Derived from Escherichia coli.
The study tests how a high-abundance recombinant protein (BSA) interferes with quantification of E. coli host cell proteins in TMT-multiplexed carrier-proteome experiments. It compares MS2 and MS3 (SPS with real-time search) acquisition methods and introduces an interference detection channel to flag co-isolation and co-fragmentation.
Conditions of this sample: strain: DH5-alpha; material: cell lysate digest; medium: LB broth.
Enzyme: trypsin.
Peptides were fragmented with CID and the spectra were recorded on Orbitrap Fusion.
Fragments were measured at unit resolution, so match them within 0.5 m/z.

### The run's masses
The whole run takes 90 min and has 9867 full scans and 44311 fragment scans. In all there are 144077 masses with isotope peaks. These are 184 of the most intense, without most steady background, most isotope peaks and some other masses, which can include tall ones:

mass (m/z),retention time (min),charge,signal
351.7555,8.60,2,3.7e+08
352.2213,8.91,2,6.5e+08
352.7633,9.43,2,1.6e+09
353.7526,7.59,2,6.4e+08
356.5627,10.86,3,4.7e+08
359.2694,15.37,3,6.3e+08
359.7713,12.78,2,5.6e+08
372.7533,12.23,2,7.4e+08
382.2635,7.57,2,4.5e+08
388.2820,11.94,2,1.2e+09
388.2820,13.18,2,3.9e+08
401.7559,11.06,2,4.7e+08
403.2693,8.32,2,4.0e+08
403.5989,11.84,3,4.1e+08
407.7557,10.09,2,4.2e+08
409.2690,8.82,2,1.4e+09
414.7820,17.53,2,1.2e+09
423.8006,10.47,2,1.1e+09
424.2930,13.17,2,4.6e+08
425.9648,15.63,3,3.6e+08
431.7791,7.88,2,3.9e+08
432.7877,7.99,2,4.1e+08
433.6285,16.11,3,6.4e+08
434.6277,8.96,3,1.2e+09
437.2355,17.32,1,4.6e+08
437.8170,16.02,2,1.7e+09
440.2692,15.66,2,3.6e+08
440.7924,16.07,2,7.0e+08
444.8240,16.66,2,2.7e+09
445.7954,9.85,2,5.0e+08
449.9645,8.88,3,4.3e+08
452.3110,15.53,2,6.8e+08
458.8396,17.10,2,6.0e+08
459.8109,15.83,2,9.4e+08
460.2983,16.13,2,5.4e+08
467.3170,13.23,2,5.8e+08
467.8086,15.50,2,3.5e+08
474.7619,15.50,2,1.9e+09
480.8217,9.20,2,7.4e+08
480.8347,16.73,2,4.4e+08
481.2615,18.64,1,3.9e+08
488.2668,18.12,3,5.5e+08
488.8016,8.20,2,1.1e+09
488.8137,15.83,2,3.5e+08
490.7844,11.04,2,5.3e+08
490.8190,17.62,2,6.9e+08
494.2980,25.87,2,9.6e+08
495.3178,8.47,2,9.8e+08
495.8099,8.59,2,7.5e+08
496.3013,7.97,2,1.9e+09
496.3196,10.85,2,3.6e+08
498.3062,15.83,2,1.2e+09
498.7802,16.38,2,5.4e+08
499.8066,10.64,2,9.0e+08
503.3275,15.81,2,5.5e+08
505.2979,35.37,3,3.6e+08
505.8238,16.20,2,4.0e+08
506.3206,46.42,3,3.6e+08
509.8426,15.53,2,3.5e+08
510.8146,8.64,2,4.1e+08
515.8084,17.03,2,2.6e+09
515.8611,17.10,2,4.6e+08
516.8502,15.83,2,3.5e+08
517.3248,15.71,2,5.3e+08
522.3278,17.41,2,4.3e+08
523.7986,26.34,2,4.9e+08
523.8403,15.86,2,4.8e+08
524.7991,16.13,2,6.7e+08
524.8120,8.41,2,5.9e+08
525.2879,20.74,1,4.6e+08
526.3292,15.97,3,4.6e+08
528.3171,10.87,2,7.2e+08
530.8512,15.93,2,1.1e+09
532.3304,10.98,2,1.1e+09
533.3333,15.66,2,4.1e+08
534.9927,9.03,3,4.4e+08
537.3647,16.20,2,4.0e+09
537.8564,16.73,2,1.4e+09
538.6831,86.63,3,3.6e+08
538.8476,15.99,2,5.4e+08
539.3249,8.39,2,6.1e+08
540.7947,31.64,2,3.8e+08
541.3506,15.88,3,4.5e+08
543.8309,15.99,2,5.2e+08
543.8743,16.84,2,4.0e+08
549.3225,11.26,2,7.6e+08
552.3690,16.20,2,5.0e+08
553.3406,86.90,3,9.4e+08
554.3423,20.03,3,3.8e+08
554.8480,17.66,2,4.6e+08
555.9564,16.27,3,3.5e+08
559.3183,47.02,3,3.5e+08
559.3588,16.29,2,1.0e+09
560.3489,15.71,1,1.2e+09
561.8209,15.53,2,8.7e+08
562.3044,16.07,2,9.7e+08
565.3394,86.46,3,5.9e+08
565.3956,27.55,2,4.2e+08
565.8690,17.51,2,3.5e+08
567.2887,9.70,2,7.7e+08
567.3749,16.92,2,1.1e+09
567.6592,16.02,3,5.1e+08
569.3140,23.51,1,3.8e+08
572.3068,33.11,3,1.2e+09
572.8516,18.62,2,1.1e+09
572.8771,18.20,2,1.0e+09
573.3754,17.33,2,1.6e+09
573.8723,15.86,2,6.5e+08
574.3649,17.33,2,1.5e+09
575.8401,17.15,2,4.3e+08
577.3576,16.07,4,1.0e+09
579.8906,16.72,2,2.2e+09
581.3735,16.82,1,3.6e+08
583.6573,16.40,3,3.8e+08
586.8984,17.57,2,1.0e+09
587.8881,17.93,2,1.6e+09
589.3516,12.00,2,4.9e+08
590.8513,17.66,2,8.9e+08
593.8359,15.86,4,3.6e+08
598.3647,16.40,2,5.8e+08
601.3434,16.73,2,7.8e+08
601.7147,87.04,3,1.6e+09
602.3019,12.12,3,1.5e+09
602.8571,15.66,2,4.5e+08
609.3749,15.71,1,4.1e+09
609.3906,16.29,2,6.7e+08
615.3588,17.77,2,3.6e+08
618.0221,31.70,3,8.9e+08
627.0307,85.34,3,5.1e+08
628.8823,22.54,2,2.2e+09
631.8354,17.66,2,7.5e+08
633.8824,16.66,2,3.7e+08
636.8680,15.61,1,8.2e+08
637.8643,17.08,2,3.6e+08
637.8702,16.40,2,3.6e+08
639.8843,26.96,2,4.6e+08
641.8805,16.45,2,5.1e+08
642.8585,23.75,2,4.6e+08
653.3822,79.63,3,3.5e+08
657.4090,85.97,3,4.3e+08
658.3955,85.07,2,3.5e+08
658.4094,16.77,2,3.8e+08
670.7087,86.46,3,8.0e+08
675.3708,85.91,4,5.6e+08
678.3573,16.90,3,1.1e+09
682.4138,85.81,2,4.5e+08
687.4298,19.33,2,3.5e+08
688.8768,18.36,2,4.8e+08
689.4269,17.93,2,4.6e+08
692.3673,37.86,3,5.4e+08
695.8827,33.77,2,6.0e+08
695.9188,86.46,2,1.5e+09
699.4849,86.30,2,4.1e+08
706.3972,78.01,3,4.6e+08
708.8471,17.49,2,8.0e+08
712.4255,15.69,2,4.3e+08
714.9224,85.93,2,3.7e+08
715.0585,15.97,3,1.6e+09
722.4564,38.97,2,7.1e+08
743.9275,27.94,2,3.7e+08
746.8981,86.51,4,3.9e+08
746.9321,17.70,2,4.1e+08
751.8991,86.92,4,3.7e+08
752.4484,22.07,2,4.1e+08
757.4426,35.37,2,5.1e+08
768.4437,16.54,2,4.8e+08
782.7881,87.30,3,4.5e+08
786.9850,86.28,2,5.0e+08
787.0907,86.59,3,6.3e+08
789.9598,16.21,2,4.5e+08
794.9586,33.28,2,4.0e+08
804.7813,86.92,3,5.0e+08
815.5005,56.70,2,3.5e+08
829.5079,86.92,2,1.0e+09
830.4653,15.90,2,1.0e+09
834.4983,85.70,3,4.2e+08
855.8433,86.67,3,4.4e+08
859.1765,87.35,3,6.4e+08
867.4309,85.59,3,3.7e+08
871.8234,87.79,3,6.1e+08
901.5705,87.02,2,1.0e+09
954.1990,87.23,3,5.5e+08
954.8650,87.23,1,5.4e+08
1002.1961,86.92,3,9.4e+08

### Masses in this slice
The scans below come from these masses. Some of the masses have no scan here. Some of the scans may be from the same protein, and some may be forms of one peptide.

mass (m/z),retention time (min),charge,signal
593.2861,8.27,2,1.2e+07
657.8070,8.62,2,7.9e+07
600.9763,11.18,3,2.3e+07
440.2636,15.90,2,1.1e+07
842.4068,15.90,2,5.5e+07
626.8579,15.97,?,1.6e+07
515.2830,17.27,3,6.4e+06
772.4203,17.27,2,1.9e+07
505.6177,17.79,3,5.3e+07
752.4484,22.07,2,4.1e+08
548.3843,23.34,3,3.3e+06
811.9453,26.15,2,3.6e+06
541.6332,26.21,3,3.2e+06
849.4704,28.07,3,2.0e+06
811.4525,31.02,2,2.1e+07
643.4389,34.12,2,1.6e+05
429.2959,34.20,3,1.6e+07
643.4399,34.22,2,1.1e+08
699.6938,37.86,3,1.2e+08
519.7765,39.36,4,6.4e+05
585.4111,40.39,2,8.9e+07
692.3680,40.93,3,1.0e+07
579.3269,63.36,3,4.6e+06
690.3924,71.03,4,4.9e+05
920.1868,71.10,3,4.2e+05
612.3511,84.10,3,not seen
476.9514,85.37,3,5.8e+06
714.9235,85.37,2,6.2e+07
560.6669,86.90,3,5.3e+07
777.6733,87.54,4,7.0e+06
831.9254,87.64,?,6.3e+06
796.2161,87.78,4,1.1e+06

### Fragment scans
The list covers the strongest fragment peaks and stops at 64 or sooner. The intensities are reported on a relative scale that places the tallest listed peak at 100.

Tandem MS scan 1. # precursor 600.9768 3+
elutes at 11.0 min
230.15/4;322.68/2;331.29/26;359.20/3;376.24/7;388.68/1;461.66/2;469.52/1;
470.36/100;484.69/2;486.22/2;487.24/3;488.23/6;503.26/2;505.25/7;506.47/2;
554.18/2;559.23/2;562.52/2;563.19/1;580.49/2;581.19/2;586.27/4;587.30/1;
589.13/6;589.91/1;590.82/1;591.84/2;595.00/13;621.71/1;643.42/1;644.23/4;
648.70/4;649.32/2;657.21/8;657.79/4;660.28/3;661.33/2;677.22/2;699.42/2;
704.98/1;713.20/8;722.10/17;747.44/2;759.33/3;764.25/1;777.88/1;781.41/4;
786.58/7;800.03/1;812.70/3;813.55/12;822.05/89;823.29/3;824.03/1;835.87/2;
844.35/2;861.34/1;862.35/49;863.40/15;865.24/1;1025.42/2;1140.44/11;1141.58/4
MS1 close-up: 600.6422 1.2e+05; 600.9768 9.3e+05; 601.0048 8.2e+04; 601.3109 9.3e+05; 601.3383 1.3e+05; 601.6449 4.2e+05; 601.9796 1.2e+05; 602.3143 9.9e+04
Potential peptides:
  (+229.16)-EEATSDYDREK(+229.16) | 99%
Peak assignments: 376.24 y1; 505.25 y2; 470.36 y5^2; 657.21 y9^2; 722.10 y10^2; 559.23 b3; 660.28 b4; 747.44 b5; 862.35 b6; 1025.42 b7; 1140.44 b8; 487.24 y2-H2O; 759.33 y4-NH3; 844.35 b6-H2O; 331.29 y3^2 or a1; 595.00 prec-H2O^3; 863.40 b6 M+1

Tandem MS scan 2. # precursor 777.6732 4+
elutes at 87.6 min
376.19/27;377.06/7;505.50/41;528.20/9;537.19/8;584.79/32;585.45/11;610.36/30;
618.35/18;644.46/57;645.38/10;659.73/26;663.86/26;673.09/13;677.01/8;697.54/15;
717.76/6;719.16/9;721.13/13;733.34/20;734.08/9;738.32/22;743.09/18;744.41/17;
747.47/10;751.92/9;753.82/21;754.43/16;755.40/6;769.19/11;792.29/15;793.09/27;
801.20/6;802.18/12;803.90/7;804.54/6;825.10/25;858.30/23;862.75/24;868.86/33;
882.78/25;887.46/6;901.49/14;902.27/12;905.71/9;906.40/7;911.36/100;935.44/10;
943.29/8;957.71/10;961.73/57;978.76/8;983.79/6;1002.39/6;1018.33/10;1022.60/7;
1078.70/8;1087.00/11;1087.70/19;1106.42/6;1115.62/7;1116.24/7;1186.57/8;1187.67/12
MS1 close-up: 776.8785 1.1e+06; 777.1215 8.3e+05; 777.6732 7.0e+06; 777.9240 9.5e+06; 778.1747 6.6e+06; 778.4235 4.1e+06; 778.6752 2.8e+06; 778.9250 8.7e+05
Potential peptides:
  (+229.16)-AMLQDIATLTGGTVISEEIGMELEK(+229.16) | 99%
Peak assignments: 376.19 y1; 505.50 y2; 618.35 y3; 747.47 y4; 935.44 y6; 697.54 y10^2; 753.82 y11^2; 882.78 y14^2; 911.36 y15^2; 961.73 y16^2; 1018.33 y17^2; 1186.57 b9; 751.92 b13^2; 858.30 b15^2; 1087.00 b19^2; 1115.62 b20^2; 743.09 b13-H2O^2; 901.49 b6 or b16^2; 377.06 y1 M+1

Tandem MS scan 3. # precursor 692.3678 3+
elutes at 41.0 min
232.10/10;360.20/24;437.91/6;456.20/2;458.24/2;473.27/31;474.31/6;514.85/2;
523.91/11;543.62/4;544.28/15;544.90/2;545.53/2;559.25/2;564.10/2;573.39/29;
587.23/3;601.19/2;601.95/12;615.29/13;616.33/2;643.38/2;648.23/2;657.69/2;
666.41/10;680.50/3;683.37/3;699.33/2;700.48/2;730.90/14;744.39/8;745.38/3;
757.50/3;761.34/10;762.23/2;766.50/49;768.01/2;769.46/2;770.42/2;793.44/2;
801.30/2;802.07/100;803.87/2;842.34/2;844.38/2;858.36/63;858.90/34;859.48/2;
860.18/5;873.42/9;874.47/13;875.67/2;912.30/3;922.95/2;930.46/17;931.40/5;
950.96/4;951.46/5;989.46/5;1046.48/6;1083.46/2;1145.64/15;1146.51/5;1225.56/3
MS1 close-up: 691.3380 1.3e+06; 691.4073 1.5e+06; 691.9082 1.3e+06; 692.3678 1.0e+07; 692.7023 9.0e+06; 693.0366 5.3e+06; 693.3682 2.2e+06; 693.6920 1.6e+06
Potential peptides:
  (+229.16)-DTTTIIDGVGEEAAIQGR | 99%
Peak assignments: 232.10 y2; 360.20 y3; 473.27 y4; 544.28 y5; 615.29 y6; 744.39 y7; 873.42 y8; 930.46 y9; 648.23 b4; 761.34 b5; 874.47 b6; 989.46 b7; 1046.48 b8; 523.91 b8^2; 1145.64 b9; 573.39 b9^2; 601.95 b10^2; 666.41 b11^2; 730.90 b12^2; 766.50 b13^2; 802.07 b14^2; 858.36 b15^2; 950.96 b17^2; 456.20 y4-NH3; 757.50 b13-H2O^2; 474.31 y4 M+1; 616.33 y6 M+1; 745.38 y7 M+1; 762.23 b5 M+1; 875.67 b6 M+1; 931.40 y9 M+1; 1146.51 b9 M+1

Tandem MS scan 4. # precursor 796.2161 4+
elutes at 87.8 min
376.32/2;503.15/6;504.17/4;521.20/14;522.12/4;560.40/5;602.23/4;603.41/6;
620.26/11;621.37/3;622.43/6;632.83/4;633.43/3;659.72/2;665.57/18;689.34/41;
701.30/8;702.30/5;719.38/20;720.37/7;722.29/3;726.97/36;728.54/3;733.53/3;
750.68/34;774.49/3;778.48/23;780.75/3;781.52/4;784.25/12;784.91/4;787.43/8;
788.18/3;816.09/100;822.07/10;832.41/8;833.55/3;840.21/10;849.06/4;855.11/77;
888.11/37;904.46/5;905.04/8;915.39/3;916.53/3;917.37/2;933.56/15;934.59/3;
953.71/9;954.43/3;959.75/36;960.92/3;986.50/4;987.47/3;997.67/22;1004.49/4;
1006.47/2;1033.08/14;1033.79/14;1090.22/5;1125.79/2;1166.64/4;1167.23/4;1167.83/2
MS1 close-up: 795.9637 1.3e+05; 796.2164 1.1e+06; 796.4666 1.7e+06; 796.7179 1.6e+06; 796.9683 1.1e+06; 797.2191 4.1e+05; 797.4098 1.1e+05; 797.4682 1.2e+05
Potential peptides:
  (+229.16)-AGK(+229.16)PLLIIAEDVEGEALATLVVNTMR | 99%
Peak assignments: 521.20 y4; 620.26 y5; 719.38 y6; 832.41 y7; 933.56 y8; 1004.49 y9; 959.75 y18^2; 840.21 b12^2; 905.04 b13^2; 997.67 b15^2; 1033.08 b16^2; 602.23 y5-H2O; 701.30 y6-H2O; 986.50 y9-H2O; 522.12 y4 M+1; 621.37 y5 M+1; 720.37 y6 M+1; 833.55 y7 M+1; 934.59 y8 M+1

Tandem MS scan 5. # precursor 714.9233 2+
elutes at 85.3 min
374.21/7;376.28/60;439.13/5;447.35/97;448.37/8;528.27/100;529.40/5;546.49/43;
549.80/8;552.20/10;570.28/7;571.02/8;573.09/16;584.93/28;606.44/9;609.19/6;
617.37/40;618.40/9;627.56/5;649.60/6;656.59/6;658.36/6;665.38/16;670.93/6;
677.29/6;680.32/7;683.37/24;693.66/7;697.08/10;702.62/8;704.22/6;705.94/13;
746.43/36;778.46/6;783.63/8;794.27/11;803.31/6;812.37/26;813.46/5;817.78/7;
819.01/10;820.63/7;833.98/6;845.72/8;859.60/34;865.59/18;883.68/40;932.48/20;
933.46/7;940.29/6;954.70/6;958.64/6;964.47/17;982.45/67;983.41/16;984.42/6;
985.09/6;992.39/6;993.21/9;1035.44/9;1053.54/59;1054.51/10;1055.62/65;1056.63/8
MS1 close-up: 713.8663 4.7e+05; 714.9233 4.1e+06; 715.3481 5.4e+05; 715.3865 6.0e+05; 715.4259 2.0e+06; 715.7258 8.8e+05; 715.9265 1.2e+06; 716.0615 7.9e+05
Potential peptides:
  EMLPVLEAVAK(+229.16) | 99%
Peak assignments: 376.28 y1; 447.35 y2; 546.49 y3; 617.37 y4; 746.43 y5; 859.60 y6; 958.64 y7; 1055.62 y8; 584.93 y9^2; 374.21 b3; 570.28 b5; 683.37 b6; 812.37 b7; 982.45 b9; 1053.54 b10; 552.20 b5-H2O; 665.38 b6-H2O; 964.47 b9-H2O; 1035.44 b10-H2O; 528.27 y8^2 or y3-H2O; 705.94 prec-H2O^2; 448.37 y2 M+1; 618.40 y4 M+1; 813.46 b7 M+1; 983.41 b9 M+1; 1054.51 b10 M+1; 1056.63 y8 M+1

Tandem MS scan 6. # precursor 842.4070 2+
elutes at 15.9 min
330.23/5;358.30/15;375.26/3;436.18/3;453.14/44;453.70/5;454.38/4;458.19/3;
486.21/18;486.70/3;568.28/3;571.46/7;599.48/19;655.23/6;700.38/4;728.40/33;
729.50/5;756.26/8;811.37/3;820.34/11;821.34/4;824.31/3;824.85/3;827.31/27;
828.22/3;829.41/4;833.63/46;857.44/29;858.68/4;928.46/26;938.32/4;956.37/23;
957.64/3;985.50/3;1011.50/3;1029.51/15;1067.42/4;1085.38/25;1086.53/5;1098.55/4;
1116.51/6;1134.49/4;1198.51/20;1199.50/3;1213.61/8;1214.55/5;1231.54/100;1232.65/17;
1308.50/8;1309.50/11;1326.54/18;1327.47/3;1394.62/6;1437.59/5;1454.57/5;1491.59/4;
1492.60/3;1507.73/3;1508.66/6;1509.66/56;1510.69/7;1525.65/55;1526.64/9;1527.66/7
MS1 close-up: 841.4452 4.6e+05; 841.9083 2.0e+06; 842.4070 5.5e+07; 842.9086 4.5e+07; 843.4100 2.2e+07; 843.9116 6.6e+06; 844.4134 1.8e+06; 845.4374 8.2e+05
Potential peptides:
  (+229.16)-QQIEEATSDYDR | 99%
Peak assignments: 453.14 y3; 568.28 y4; 655.23 y5; 756.26 y6; 827.31 y7; 956.37 y8; 1085.38 y9; 1198.51 y10; 1326.54 y11; 358.30 b1; 486.21 b2; 599.48 b3; 728.40 b4; 857.44 b5; 928.46 b6; 1029.51 b7; 1116.51 b8; 1231.54 b9; 1394.62 b10; 1509.66 b11; 436.18 y3-NH3; 938.32 y8-H2O; 1067.42 y9-H2O; 1308.50 y11-H2O; 1309.50 y11-NH3; 1011.50 b7-H2O; 1098.55 b8-H2O; 1213.61 b9-H2O; 1491.59 b11-H2O; 330.23 a1; 458.19 a2; 571.46 a3; 700.38 a4; 829.41 a5; 833.63 prec-H2O^2; 729.50 b4 M+1; 828.22 y7 M+1; 1086.53 y9 M+1; 1199.50 y10 M+1; 1232.65 b9 M+1; 1327.47 y11 M+1; 1510.69 b11 M+1

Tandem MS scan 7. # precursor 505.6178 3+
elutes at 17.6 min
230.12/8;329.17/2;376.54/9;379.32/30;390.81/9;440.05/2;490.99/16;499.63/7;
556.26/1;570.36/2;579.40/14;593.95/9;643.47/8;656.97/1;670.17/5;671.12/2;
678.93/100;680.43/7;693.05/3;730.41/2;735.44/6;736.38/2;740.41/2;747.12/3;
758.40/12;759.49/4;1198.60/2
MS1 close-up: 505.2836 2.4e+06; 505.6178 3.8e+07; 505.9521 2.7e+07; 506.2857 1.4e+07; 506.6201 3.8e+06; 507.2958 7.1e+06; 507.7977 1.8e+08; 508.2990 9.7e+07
Potential peptides:
  (+229.16)-VGAATEVEMK(+229.16), carrying a sodium ion in place of a proton (+21.982 Da) at an undetermined site | 25%
Peak assignments: 376.54 y1; 379.32 y4^2; 593.95 y9^2; 329.17 b1; 758.40 b6; 570.36 b9^2; 499.63 prec-H2O^3; 759.49 b6 M+1

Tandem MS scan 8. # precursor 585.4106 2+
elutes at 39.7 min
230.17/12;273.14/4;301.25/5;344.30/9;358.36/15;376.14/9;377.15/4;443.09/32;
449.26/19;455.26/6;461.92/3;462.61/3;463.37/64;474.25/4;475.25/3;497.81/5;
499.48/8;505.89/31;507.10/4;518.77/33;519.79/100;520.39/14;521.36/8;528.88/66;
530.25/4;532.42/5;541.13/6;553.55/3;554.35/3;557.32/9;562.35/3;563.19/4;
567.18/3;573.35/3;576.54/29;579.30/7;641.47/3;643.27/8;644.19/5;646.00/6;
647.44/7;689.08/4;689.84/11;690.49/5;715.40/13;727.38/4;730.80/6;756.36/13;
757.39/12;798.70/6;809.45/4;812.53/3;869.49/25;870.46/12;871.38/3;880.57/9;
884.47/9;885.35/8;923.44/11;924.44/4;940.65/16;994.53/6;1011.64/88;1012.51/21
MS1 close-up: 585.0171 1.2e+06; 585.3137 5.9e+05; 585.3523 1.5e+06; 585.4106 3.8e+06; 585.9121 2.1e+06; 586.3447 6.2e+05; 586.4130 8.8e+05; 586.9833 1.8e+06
Potential peptides:
  (+229.16)-AGK(+229.16)PLLI | 95%
Peak assignments: 455.26 y4; 869.49 y6; 301.25 b1; 715.40 b3; 463.37 b5^2; 519.79 b6^2; 273.14 a1; 358.36 y3 or b2; 576.54 prec-H2O^2; 870.46 y6 M+1

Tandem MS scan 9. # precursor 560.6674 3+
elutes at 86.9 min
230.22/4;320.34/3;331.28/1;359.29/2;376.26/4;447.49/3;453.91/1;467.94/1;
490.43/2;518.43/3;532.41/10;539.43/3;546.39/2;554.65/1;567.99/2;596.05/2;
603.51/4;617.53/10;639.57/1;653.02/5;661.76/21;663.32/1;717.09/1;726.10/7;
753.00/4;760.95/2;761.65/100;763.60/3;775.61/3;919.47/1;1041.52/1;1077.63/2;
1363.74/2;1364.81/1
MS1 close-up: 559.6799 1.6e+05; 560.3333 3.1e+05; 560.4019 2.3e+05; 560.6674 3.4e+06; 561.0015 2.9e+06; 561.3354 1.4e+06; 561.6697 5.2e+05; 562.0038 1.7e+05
Potential peptides: unassigned

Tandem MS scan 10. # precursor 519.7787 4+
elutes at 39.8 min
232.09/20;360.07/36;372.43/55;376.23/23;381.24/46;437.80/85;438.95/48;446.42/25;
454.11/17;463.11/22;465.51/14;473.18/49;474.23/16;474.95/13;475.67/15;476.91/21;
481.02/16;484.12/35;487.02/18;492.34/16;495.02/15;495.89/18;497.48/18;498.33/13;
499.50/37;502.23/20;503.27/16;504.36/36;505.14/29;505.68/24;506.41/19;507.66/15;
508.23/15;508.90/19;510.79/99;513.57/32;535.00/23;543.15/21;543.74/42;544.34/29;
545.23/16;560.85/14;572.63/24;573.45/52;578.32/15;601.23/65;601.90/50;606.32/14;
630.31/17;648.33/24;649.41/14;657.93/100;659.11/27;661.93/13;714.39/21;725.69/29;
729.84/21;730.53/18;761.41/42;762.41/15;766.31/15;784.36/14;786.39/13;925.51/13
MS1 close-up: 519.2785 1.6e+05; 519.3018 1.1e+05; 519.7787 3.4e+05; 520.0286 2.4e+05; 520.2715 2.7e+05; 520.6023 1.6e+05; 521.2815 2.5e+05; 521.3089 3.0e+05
Potential peptides:
  (+229.16)-DTTTIIDGVGEEAAIQGR at M+1 | 99%
Peak assignments: 232.09 y2; 360.07 y3; 473.18 y4; 544.34 y5; 543.74 y11^2; 601.23 y12^2; 657.93 y13^2; 714.39 y14^2; 446.42 b2; 648.33 b4; 761.41 b5; 573.45 b9^2; 766.31 b13^2; 630.31 b4-H2O; 474.23 y4 M+1; 762.41 b5 M+1

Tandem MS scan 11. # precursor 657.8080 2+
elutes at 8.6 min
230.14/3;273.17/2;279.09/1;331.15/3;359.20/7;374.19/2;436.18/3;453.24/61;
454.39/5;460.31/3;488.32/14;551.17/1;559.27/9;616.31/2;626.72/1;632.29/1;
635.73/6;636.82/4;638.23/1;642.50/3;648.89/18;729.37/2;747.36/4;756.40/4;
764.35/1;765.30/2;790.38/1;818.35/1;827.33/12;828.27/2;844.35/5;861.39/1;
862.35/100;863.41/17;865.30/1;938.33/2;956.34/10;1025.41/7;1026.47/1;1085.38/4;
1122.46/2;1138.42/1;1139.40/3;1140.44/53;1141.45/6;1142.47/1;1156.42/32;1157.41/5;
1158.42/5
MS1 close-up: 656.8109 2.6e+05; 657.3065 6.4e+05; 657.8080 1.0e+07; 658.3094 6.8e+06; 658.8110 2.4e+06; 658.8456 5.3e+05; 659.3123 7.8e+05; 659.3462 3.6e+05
Against scan 6, this peptide measures about 369.20 Da lighter. The peaks in common include scan 6's y3, y6, y7 and y8. Moved by the same mass: scan 6's b4 to 359.20 (b1 here), b5 to 488.32 (b2 here), b6 to 559.27 (b3 here), b8 to 747.36 (b5 here), b9 to 862.35 (b6 here).
Potential peptides:
  (+229.16)-EEATSDYDR | 99%
Peak assignments: 453.24 y3; 756.40 y6; 827.33 y7; 956.34 y8; 359.20 b1; 488.32 b2; 559.27 b3; 747.36 b5; 862.35 b6; 1025.41 b7; 1140.44 b8; 436.18 y3-NH3; 729.37 b5-H2O; 844.35 b6-H2O; 1122.46 b8-H2O; 331.15 a1; 460.31 a2; 648.89 prec-H2O^2; 454.39 y3 M+1; 828.27 y7 M+1; 863.41 b6 M+1; 1026.47 b7 M+1; 1141.45 b8 M+1

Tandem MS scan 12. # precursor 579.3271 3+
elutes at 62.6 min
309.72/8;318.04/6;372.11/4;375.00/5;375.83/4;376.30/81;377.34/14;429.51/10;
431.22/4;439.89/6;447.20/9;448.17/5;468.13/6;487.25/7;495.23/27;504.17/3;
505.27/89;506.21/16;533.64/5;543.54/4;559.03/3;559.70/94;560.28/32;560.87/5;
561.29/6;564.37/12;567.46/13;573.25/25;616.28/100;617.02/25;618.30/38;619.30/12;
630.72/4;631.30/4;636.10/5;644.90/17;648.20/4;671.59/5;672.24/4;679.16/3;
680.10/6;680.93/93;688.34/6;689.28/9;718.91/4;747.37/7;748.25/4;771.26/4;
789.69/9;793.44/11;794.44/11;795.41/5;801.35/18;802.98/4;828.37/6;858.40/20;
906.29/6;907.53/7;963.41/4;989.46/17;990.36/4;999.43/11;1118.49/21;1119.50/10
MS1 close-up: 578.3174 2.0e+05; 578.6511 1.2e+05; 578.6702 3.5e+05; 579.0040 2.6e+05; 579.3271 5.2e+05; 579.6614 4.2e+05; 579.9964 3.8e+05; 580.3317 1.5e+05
Compared with scan 2, the neutral mass is about 1371.70 Da lighter. The peaks in common include that scan's y1, y2, y3 and y4. Shifted by that mass, divided by the ion's charge: that scan's b20^2 to 429.51 (b6^2 here).
Potential peptides:
  (+229.16)-ISEEIGMELEK(+229.16) | 99%
Peak assignments: 376.30 y1; 505.27 y2; 618.30 y3; 309.72 y3^2; 747.37 y4; 439.89 y5^2; 468.13 y6^2; 688.34 b4; 801.35 b5; 858.40 b6; 429.51 b6^2; 989.46 b7; 495.23 b7^2; 1118.49 b8; 559.70 b8^2; 616.28 b9^2; 680.93 b10^2; 487.25 y2-H2O; 644.90 y9-H2O^2; 573.25 prec-H2O^3; 377.34 y1 M+1; 506.21 y2 M+1; 619.30 y3 M+1; 990.36 b7 M+1; 1119.50 b8 M+1

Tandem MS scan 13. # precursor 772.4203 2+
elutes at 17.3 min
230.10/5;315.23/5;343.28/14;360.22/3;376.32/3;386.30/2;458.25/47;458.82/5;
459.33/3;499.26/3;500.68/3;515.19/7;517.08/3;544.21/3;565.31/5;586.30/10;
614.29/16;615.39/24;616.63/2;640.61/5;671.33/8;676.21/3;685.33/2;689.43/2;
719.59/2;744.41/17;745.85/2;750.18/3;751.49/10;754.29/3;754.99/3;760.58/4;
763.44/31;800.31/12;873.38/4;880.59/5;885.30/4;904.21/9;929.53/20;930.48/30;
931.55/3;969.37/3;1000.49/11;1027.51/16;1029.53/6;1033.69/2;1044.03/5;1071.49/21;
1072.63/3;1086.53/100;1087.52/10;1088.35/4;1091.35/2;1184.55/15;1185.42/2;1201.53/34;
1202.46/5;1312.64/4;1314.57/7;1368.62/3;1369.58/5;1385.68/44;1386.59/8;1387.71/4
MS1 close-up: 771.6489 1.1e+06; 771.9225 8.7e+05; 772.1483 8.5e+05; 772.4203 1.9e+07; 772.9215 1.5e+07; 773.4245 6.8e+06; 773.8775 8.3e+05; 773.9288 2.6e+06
Relative to scan 3, the neutral mass is about 531.26 Da lighter. Shared peaks include scan 3's y3, y5, y6, y7, y8 and y9. Moved by the same mass: that scan's b6 to 343.28 (b1 here), b7 to 458.25 (b2 here), b9 to 614.29 (b4 here).
Potential peptides:
  (+229.16)-IDGVGEEAAIQGR | 99%
Peak assignments: 360.22 y3; 544.21 y5; 615.39 y6; 744.41 y7; 873.38 y8; 930.48 y9; 1029.53 y10; 1086.53 y11; 1201.53 y12; 343.28 b1; 458.25 b2; 614.29 b4; 671.33 b5; 800.31 b6; 929.53 b7; 1000.49 b8; 1071.49 b9; 1312.64 b11; 1369.58 b12; 315.23 a1; 586.30 a4; 1184.55 b10 or y12-NH3; 763.44 prec-H2O^2; 931.55 y9 M+1; 1072.63 b9 M+1; 1087.52 y11 M+1; 1202.46 y12 M+1

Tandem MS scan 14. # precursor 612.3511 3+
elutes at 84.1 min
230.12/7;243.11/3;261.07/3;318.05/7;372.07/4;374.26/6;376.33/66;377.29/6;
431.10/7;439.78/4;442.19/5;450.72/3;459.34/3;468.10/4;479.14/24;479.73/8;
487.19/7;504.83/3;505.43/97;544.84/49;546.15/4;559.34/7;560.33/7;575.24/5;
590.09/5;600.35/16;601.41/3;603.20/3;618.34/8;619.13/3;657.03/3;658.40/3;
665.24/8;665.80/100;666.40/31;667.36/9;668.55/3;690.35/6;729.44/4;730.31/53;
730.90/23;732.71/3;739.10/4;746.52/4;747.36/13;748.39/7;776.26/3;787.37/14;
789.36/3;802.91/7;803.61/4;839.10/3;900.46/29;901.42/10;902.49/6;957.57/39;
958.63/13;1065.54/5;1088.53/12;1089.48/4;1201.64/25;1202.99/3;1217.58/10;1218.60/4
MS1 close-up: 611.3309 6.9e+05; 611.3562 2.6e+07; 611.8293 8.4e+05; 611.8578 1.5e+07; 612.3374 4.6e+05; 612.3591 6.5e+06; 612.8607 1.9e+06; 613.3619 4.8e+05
Against scan 12, this peptide measures about 99.07 Da heavier. Shared peaks include scan 12's y1, y2, y3, y4 and y5^2. Moved by the same mass, divided by the ion's charge: that scan's b4 to 787.37 (b5 here), b5 to 900.46 (b6 here), b6 to 957.57 (b7 here), b6^2 to 479.14 (b7^2 here), b7 to 1088.53 (b8 here).
Potential peptides:
  (+229.16)-VISEEIGMELEK(+229.16) | 99%
Peak assignments: 376.33 y1; 505.43 y2; 618.34 y3; 747.36 y4; 374.26 y4^2; 439.78 y5^2; 658.40 b4; 787.37 b5; 900.46 b6; 450.72 b6^2; 957.57 b7; 479.14 b7^2; 1088.53 b8; 544.84 b8^2; 1217.58 b9; 665.80 b10^2; 730.31 b11^2; 729.44 y4-H2O; 600.35 y3-H2O or b9-H2O^2; 377.29 y1 M+1; 748.39 y4 M+1; 901.42 b6 M+1; 958.63 b7 M+1; 1089.48 b8 M+1; 1218.60 b9 M+1

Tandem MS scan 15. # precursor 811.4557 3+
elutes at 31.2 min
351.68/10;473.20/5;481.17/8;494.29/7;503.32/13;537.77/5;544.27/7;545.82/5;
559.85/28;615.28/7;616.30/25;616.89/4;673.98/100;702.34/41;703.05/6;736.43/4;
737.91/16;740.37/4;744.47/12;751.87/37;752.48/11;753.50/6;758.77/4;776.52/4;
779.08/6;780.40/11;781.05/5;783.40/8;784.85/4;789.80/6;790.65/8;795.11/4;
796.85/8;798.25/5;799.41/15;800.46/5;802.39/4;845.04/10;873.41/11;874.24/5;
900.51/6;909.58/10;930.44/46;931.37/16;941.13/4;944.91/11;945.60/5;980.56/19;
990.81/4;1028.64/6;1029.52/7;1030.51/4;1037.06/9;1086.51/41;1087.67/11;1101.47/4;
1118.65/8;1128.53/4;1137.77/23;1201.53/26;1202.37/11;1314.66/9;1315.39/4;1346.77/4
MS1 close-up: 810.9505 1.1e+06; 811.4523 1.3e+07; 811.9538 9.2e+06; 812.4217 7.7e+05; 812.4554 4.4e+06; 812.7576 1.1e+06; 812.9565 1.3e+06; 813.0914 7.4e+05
Against scan 3, this peptide measures about 357.26 Da heavier. Recurring here: scan 3's y4, y5, y6, y7, y8 and y9. Shifted by that mass, divided by the ion's charge: scan 3's b5 to 1118.65 (b6 here), b7 to 1346.77 (b8 here), b9^2 to 751.87 (b10^2 here), b10^2 to 780.40 (b11^2 here), b11^2 to 845.04 (b12^2 here).
Potential peptides:
  (+229.16)-K(+229.16)DTTTIIDGVGEEAAIQGR | 99%
Peak assignments: 473.20 y4; 544.27 y5; 615.28 y6; 744.47 y7; 873.41 y8; 930.44 y9; 1029.52 y10; 1086.51 y11; 1201.53 y12; 1314.66 y13; 351.68 b2^2; 503.32 b5^2; 1118.65 b6; 559.85 b6^2; 616.30 b7^2; 1346.77 b8; 673.98 b8^2; 751.87 b10^2; 780.40 b11^2; 845.04 b12^2; 909.58 b13^2; 944.91 b14^2; 980.56 b15^2; 1037.06 b16^2; 900.51 b13-H2O^2; 702.34 b9^2 or b2; 874.24 y8 M+1; 931.37 y9 M+1; 1030.51 y10 M+1; 1087.67 y11 M+1; 1202.37 y12 M+1

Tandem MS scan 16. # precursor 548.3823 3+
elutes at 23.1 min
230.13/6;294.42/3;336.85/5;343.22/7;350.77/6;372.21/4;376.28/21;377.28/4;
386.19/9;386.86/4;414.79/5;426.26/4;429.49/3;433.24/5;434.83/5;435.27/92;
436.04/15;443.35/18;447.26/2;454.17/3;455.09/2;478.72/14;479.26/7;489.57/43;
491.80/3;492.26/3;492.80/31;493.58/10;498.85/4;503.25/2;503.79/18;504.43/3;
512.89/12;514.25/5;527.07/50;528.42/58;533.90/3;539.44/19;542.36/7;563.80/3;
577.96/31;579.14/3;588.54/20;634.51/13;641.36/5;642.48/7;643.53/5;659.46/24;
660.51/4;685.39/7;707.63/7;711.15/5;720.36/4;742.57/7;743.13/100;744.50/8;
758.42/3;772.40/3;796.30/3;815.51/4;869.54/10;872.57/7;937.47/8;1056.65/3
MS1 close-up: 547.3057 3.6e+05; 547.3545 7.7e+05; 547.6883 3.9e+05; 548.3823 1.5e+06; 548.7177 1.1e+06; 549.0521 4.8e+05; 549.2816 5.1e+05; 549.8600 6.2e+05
Potential peptides:
  (+229.16)-K(+229.16)LAGGVAVIK(+229.16) | 98%
Peak assignments: 376.28 y1; 489.57 y2; 588.54 y3; 659.46 y4; 815.51 y6; 872.57 y7; 1056.65 y9; 386.19 b3^2; 443.35 b5^2; 492.80 b6^2; 528.42 b7^2; 577.96 b8^2; 634.51 b9^2; 642.48 y4-NH3; 377.28 y1 M+1; 660.51 y4 M+1

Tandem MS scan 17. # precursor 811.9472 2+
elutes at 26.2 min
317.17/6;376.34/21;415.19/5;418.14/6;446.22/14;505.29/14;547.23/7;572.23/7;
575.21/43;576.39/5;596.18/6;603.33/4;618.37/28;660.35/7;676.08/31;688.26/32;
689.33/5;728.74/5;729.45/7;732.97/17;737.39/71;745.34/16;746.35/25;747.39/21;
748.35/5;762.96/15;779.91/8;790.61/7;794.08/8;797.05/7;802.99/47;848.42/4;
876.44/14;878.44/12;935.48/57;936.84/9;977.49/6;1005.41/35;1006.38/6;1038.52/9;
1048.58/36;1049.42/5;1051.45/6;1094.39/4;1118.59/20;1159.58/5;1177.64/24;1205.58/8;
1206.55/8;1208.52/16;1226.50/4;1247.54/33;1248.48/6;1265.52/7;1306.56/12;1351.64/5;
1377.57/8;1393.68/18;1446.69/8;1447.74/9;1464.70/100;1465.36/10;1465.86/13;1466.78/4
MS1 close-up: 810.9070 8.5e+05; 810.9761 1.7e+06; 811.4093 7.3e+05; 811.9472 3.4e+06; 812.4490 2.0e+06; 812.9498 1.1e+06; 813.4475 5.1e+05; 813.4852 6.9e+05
Relative to scan 12, the neutral mass is about 113.08 Da lighter. Shared peaks include that scan's y1, y2, y3 and y4. Shifted by that mass: scan 12's b4 to 575.21 (b3 here), b5 to 688.26 (b4 here), b6 to 745.34 (b5 here), b7 to 876.44 (b6 here), b8 to 1005.41 (b7 here).
Potential peptides:
  (+229.16)-SEEIGMELEK(+229.16) | 99%
Peak assignments: 376.34 y1; 505.29 y2; 618.37 y3; 747.39 y4; 878.44 y5; 935.48 y6; 1048.58 y7; 1177.64 y8; 1306.56 y9; 317.17 b1; 446.22 b2; 575.21 b3; 688.26 b4; 745.34 b5; 876.44 b6; 1005.41 b7; 1118.59 b8; 1247.54 b9; 729.45 y4-H2O; 1159.58 y8-H2O; 418.14 a2; 547.23 a3; 660.35 a4; 848.42 a6; 977.49 a7; 802.99 prec-H2O^2; 576.39 b3 M+1; 689.33 b4 M+1; 748.35 y4 M+1; 1006.38 b7 M+1; 1049.42 y7 M+1; 1248.48 b9 M+1

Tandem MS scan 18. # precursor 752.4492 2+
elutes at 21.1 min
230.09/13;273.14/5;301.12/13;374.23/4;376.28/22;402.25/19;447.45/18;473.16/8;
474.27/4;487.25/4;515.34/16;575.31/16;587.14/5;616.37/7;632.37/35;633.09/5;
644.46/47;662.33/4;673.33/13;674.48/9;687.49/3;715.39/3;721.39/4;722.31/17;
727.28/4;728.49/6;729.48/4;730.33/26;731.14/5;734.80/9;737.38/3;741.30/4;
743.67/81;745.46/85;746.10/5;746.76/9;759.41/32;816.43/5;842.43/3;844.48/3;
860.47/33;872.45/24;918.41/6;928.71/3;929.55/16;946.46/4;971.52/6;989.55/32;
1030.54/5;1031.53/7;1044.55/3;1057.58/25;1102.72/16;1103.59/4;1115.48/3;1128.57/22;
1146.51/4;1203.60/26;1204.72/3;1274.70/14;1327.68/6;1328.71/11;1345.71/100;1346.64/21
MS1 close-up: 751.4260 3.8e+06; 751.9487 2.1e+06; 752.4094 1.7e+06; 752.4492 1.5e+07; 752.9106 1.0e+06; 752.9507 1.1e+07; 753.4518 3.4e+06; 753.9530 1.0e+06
Potential peptides:
  (+229.16)-ATLEDLGQAK(+229.16) | 99%
Peak assignments: 376.28 y1; 447.45 y2; 575.31 y3; 632.37 y4; 745.46 y5; 860.47 y6; 989.55 y7; 1102.72 y8; 1203.60 y9; 301.12 b1; 402.25 b2; 515.34 b3; 644.46 b4; 759.41 b5; 872.45 b6; 929.55 b7; 1057.58 b8; 1128.57 b9; 728.49 y5-NH3; 842.43 y6-H2O; 971.52 y7-H2O; 741.30 b5-H2O; 273.14 a1; 374.23 a2; 487.25 a3; 616.37 a4; 844.48 a6; 743.67 prec-H2O^2; 1103.59 y8 M+1; 1204.72 y9 M+1

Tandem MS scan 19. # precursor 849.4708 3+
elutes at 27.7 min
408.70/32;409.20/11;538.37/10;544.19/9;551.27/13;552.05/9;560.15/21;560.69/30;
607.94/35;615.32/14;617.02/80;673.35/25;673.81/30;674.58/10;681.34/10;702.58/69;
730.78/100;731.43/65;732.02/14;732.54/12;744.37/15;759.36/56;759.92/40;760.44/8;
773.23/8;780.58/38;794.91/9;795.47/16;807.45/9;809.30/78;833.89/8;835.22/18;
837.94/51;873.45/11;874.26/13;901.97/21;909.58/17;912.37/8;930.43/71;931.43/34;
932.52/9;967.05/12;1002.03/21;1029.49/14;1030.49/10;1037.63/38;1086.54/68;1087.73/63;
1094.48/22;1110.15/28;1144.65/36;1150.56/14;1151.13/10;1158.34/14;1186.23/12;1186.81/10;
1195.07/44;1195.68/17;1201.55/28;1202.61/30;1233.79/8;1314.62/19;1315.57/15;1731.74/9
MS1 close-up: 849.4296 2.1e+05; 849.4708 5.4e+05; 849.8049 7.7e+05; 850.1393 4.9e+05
Compared with scan 15, this peptide measures about 114.05 Da heavier. The peaks in common include scan 15's y6, y7, y8, y9, y10, y11, y12 and y13. Moved by the same mass, divided by the ion's charge: scan 15's b2^2 to 408.70 (b3^2 here), b5^2 to 560.69 (b6^2 here), b6^2 to 617.02 (b7^2 here), b8^2 to 730.78 (b9^2 here), b10^2 to 809.30 (b11^2 here).
Potential peptides:
  (+229.16)-NK(+229.16)DTTTIIDGVGEEAAIQGR | 99%
Peak assignments: 615.32 y6; 744.37 y7; 873.45 y8; 930.43 y9; 1029.49 y10; 1086.54 y11; 1201.55 y12; 1314.62 y13; 408.70 b3^2; 560.69 b6^2; 617.02 b7^2; 730.78 b9^2; 759.36 b10^2; 809.30 b11^2; 837.94 b12^2; 901.97 b13^2; 1002.03 b15^2; 1037.63 b16^2; 1094.48 b17^2; 1158.34 b18^2; 1186.81 b19^2; 912.37 y9-H2O; 544.19 y5 or y11^2; 673.35 b8^2 or a2; 931.43 y9 M+1; 1030.49 y10 M+1; 1315.57 y13 M+1

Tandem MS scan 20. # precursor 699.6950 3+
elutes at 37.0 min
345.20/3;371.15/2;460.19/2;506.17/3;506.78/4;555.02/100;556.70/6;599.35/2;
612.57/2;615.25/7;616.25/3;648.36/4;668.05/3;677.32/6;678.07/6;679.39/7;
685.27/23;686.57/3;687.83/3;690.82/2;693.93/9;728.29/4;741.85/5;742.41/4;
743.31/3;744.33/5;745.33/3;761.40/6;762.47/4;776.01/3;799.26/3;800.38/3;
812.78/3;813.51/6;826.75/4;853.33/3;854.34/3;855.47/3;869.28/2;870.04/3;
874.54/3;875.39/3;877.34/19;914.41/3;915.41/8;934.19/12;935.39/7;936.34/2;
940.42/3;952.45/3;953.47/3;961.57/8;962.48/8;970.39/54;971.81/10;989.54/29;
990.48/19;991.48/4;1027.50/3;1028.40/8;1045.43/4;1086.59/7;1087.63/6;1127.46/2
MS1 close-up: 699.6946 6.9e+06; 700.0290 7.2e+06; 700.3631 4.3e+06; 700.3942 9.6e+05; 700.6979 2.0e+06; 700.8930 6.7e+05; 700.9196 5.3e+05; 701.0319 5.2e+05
Relative to scan 3, the neutral mass is about 21.98 Da heavier. Recurring here: scan 3's b4, b5, b6, b7, y6 and y7. Moved by the same mass: that scan's y9 to 952.45.
Potential peptides:
  (+229.16)-DTTTIIDGVGEEAAIQGR and a sodium ion in place of a proton (+21.982 Da), position not fixed by the fragments | 90%
Peak assignments: 615.25 y6; 744.33 y7; 952.45 y9; 555.02 y11^2; 776.01 y15^2; 345.20 b1; 648.36 b4; 761.40 b5; 874.54 b6; 989.54 b7; 1028.40 b8-H2O; 961.57 a7; 877.34 y8-H2O or y17^2; 693.93 prec-H2O^3; 616.25 y6 M+1; 745.33 y7 M+1; 762.47 b5 M+1; 990.48 b7 M+1

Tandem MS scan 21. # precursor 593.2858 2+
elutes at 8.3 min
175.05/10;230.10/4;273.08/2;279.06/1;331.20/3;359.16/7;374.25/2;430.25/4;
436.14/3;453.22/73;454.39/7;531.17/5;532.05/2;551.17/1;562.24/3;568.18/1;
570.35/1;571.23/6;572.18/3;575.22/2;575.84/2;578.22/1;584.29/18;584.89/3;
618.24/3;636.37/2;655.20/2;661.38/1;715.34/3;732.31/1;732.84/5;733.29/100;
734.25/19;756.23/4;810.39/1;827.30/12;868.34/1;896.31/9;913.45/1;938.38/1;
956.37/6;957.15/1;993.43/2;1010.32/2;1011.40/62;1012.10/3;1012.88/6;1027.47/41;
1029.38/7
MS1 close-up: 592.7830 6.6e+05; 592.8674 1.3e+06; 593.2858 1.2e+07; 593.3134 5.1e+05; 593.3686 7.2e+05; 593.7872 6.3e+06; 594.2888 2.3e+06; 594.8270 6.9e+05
Relative to scan 11, the neutral mass is about 129.04 Da lighter. Recurring here: scan 11's b1, y3, y6 and y7. Shifted by that mass: that scan's b3 to 430.25 (b2 here), b5 to 618.24 (b4 here), b6 to 733.29 (b5 here), b7 to 896.31 (b6 here), b8 to 1011.40 (b7 here).
Potential peptides:
  (+229.16)-EATSDYDR | 99%
Peak assignments: 175.05 y1; 453.22 y3; 655.20 y5; 756.23 y6; 827.30 y7; 359.16 b1; 430.25 b2; 531.17 b3; 618.24 b4; 733.29 b5; 896.31 b6; 1011.40 b7; 273.08 y2-NH3; 436.14 y3-NH3; 715.34 b5-H2O; 993.43 b7-H2O; 331.20 a1; 584.29 prec-H2O^2; 454.39 y3 M+1; 532.05 b3 M+1; 734.25 b5 M+1

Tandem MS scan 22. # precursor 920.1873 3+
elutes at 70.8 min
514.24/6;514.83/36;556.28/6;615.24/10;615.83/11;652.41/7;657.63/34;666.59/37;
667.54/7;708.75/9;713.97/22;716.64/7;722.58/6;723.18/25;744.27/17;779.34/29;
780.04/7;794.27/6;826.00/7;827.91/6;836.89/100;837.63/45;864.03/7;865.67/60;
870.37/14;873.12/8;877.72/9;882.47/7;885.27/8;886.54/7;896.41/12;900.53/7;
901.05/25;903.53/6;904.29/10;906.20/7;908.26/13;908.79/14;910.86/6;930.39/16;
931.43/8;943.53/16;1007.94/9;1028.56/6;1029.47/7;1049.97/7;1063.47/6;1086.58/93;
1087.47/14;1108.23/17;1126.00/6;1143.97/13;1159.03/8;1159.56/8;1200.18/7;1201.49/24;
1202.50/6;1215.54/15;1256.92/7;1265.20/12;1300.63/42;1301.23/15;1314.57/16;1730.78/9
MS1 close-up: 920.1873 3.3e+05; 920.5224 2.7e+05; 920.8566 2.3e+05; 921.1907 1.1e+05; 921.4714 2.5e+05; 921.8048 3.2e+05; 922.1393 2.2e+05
Against scan 19, this peptide measures about 212.15 Da heavier. The peaks in common include scan 19's y6, y7, y9, y10, y11, y12 and y13. Shifted by that mass, divided by the ion's charge: that scan's b3^2 to 514.83 (b5^2 here), b6^2 to 666.59 (b8^2 here), b7^2 to 723.18 (b9^2 here), b9^2 to 836.89 (b11^2 here), b10^2 to 865.67 (b12^2 here).
Potential peptides:
  (+229.16)-VINK(+229.16)DTTTIIDGVGEEAAIQGR | 99%
Peak assignments: 615.24 y6; 744.27 y7; 930.39 y9; 1029.47 y10; 1086.58 y11; 1201.49 y12; 1314.57 y13; 657.63 y13^2; 1730.78 y17; 1159.56 y20^2; 1215.54 y21^2; 556.28 b3; 1028.56 b5; 514.83 b5^2; 615.83 b7^2; 666.59 b8^2; 723.18 b9^2; 779.34 b10^2; 836.89 b11^2; 865.67 b12^2; 943.53 b14^2; 1007.94 b15^2; 1108.23 b17^2; 1143.97 b18^2; 1200.18 b19^2; 827.91 b11-H2O^2; 1063.47 b16-H2O^2; 931.43 y9 M+1; 1087.47 y11 M+1; 1202.50 y12 M+1

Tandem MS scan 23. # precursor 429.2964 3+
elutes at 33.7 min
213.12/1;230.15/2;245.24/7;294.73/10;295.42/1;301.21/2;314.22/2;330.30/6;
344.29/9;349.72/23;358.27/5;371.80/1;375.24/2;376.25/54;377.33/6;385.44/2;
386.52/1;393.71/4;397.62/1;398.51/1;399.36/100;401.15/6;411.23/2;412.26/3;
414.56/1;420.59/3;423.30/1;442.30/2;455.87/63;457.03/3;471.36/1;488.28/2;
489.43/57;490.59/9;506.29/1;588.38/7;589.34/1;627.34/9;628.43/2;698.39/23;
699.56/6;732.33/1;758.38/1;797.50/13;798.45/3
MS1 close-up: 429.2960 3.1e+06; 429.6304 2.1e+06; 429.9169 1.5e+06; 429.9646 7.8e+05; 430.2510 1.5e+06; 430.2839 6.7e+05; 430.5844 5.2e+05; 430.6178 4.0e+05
Compared with scan 16, the neutral mass is about 357.26 Da lighter. Recurring here: that scan's y1, y2 and y3. Shifted by that mass, divided by the ion's charge: scan 16's b7^2 to 349.72 (b6^2 here), b8^2 to 399.36 (b7^2 here), b9^2 to 455.87 (b8^2 here).
Potential peptides:
  (+229.16)-LAGGVAVIK(+229.16) | 99%
Peak assignments: 376.25 y1; 489.43 y2; 245.24 y2^2; 588.38 y3; 294.73 y3^2; 330.30 y4^2; 627.34 b5; 698.39 b6; 349.72 b6^2; 797.50 b7; 399.36 b7^2; 455.87 b8^2; 358.27 y1-H2O; 377.33 y1 M+1; 490.59 y2 M+1; 589.34 y3 M+1; 628.43 b5 M+1; 699.56 b6 M+1

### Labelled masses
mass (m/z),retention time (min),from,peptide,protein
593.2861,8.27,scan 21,(+229.16)-EATSDYDR,groEL
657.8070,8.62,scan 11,(+229.16)-EEATSDYDR,groEL
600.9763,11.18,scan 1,(+229.16)-EEATSDYDREK(+229.16),groEL
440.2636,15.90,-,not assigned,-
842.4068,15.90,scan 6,(+229.16)-QQIEEATSDYDR,groEL
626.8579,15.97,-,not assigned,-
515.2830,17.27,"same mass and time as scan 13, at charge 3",(+229.16)-IDGVGEEAAIQGR,groEL
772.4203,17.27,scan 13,(+229.16)-IDGVGEEAAIQGR,groEL
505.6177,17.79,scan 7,"(+229.16)-VGAATEVEMK(+229.16) plus a sodium ion in place of a proton (+21.982 Da), site not determined (only a guess)","groEL, if the peptide is right"
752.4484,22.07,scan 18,(+229.16)-ATLEDLGQAK(+229.16),groEL
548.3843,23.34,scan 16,(+229.16)-K(+229.16)LAGGVAVIK(+229.16),groEL
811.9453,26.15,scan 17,(+229.16)-SEEIGMELEK(+229.16),groEL
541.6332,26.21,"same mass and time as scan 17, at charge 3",(+229.16)-SEEIGMELEK(+229.16),groEL
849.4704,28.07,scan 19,(+229.16)-NK(+229.16)DTTTIIDGVGEEAAIQGR,groEL
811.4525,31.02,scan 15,(+229.16)-K(+229.16)DTTTIIDGVGEEAAIQGR,groEL
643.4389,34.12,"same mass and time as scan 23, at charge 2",(+229.16)-LAGGVAVIK(+229.16),groEL
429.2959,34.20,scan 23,(+229.16)-LAGGVAVIK(+229.16),groEL
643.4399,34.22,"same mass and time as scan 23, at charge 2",(+229.16)-LAGGVAVIK(+229.16),groEL
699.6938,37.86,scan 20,(+229.16)-DTTTIIDGVGEEAAIQGR with a sodium ion in place of a proton (+21.982 Da); the site is not settled,groEL
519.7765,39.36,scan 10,(+229.16)-DTTTIIDGVGEEAAIQGR at M+1,groEL
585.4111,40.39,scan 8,(+229.16)-AGK(+229.16)PLLI,groEL
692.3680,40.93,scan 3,(+229.16)-DTTTIIDGVGEEAAIQGR,groEL
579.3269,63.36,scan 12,(+229.16)-ISEEIGMELEK(+229.16),groEL
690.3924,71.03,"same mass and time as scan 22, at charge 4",(+229.16)-VINK(+229.16)DTTTIIDGVGEEAAIQGR,groEL
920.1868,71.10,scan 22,(+229.16)-VINK(+229.16)DTTTIIDGVGEEAAIQGR,groEL
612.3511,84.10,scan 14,(+229.16)-VISEEIGMELEK(+229.16),groEL
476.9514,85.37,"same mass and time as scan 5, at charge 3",EMLPVLEAVAK(+229.16),groEL
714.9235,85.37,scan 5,EMLPVLEAVAK(+229.16),groEL
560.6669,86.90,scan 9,not assigned,-
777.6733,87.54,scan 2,(+229.16)-AMLQDIATLTGGTVISEEIGMELEK(+229.16),groEL
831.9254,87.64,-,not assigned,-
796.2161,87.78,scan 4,(+229.16)-AGK(+229.16)PLLIIAEDVEGEALATLVVNTMR,groEL

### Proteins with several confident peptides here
- Scans 1, 2, 3, 4, 5, 6, 8, 10, 11, 12, 13, 14, 15, 16, 17, 18, 19, 20, 21, 22 and 23: 19 peptides of Chaperonin GroEL (groEL, P0A6F7). These scans cover residues 232-268, 287-321, 324-345, 351-364 and 371-380 of its 548 residues. Scan 7 may belong here too.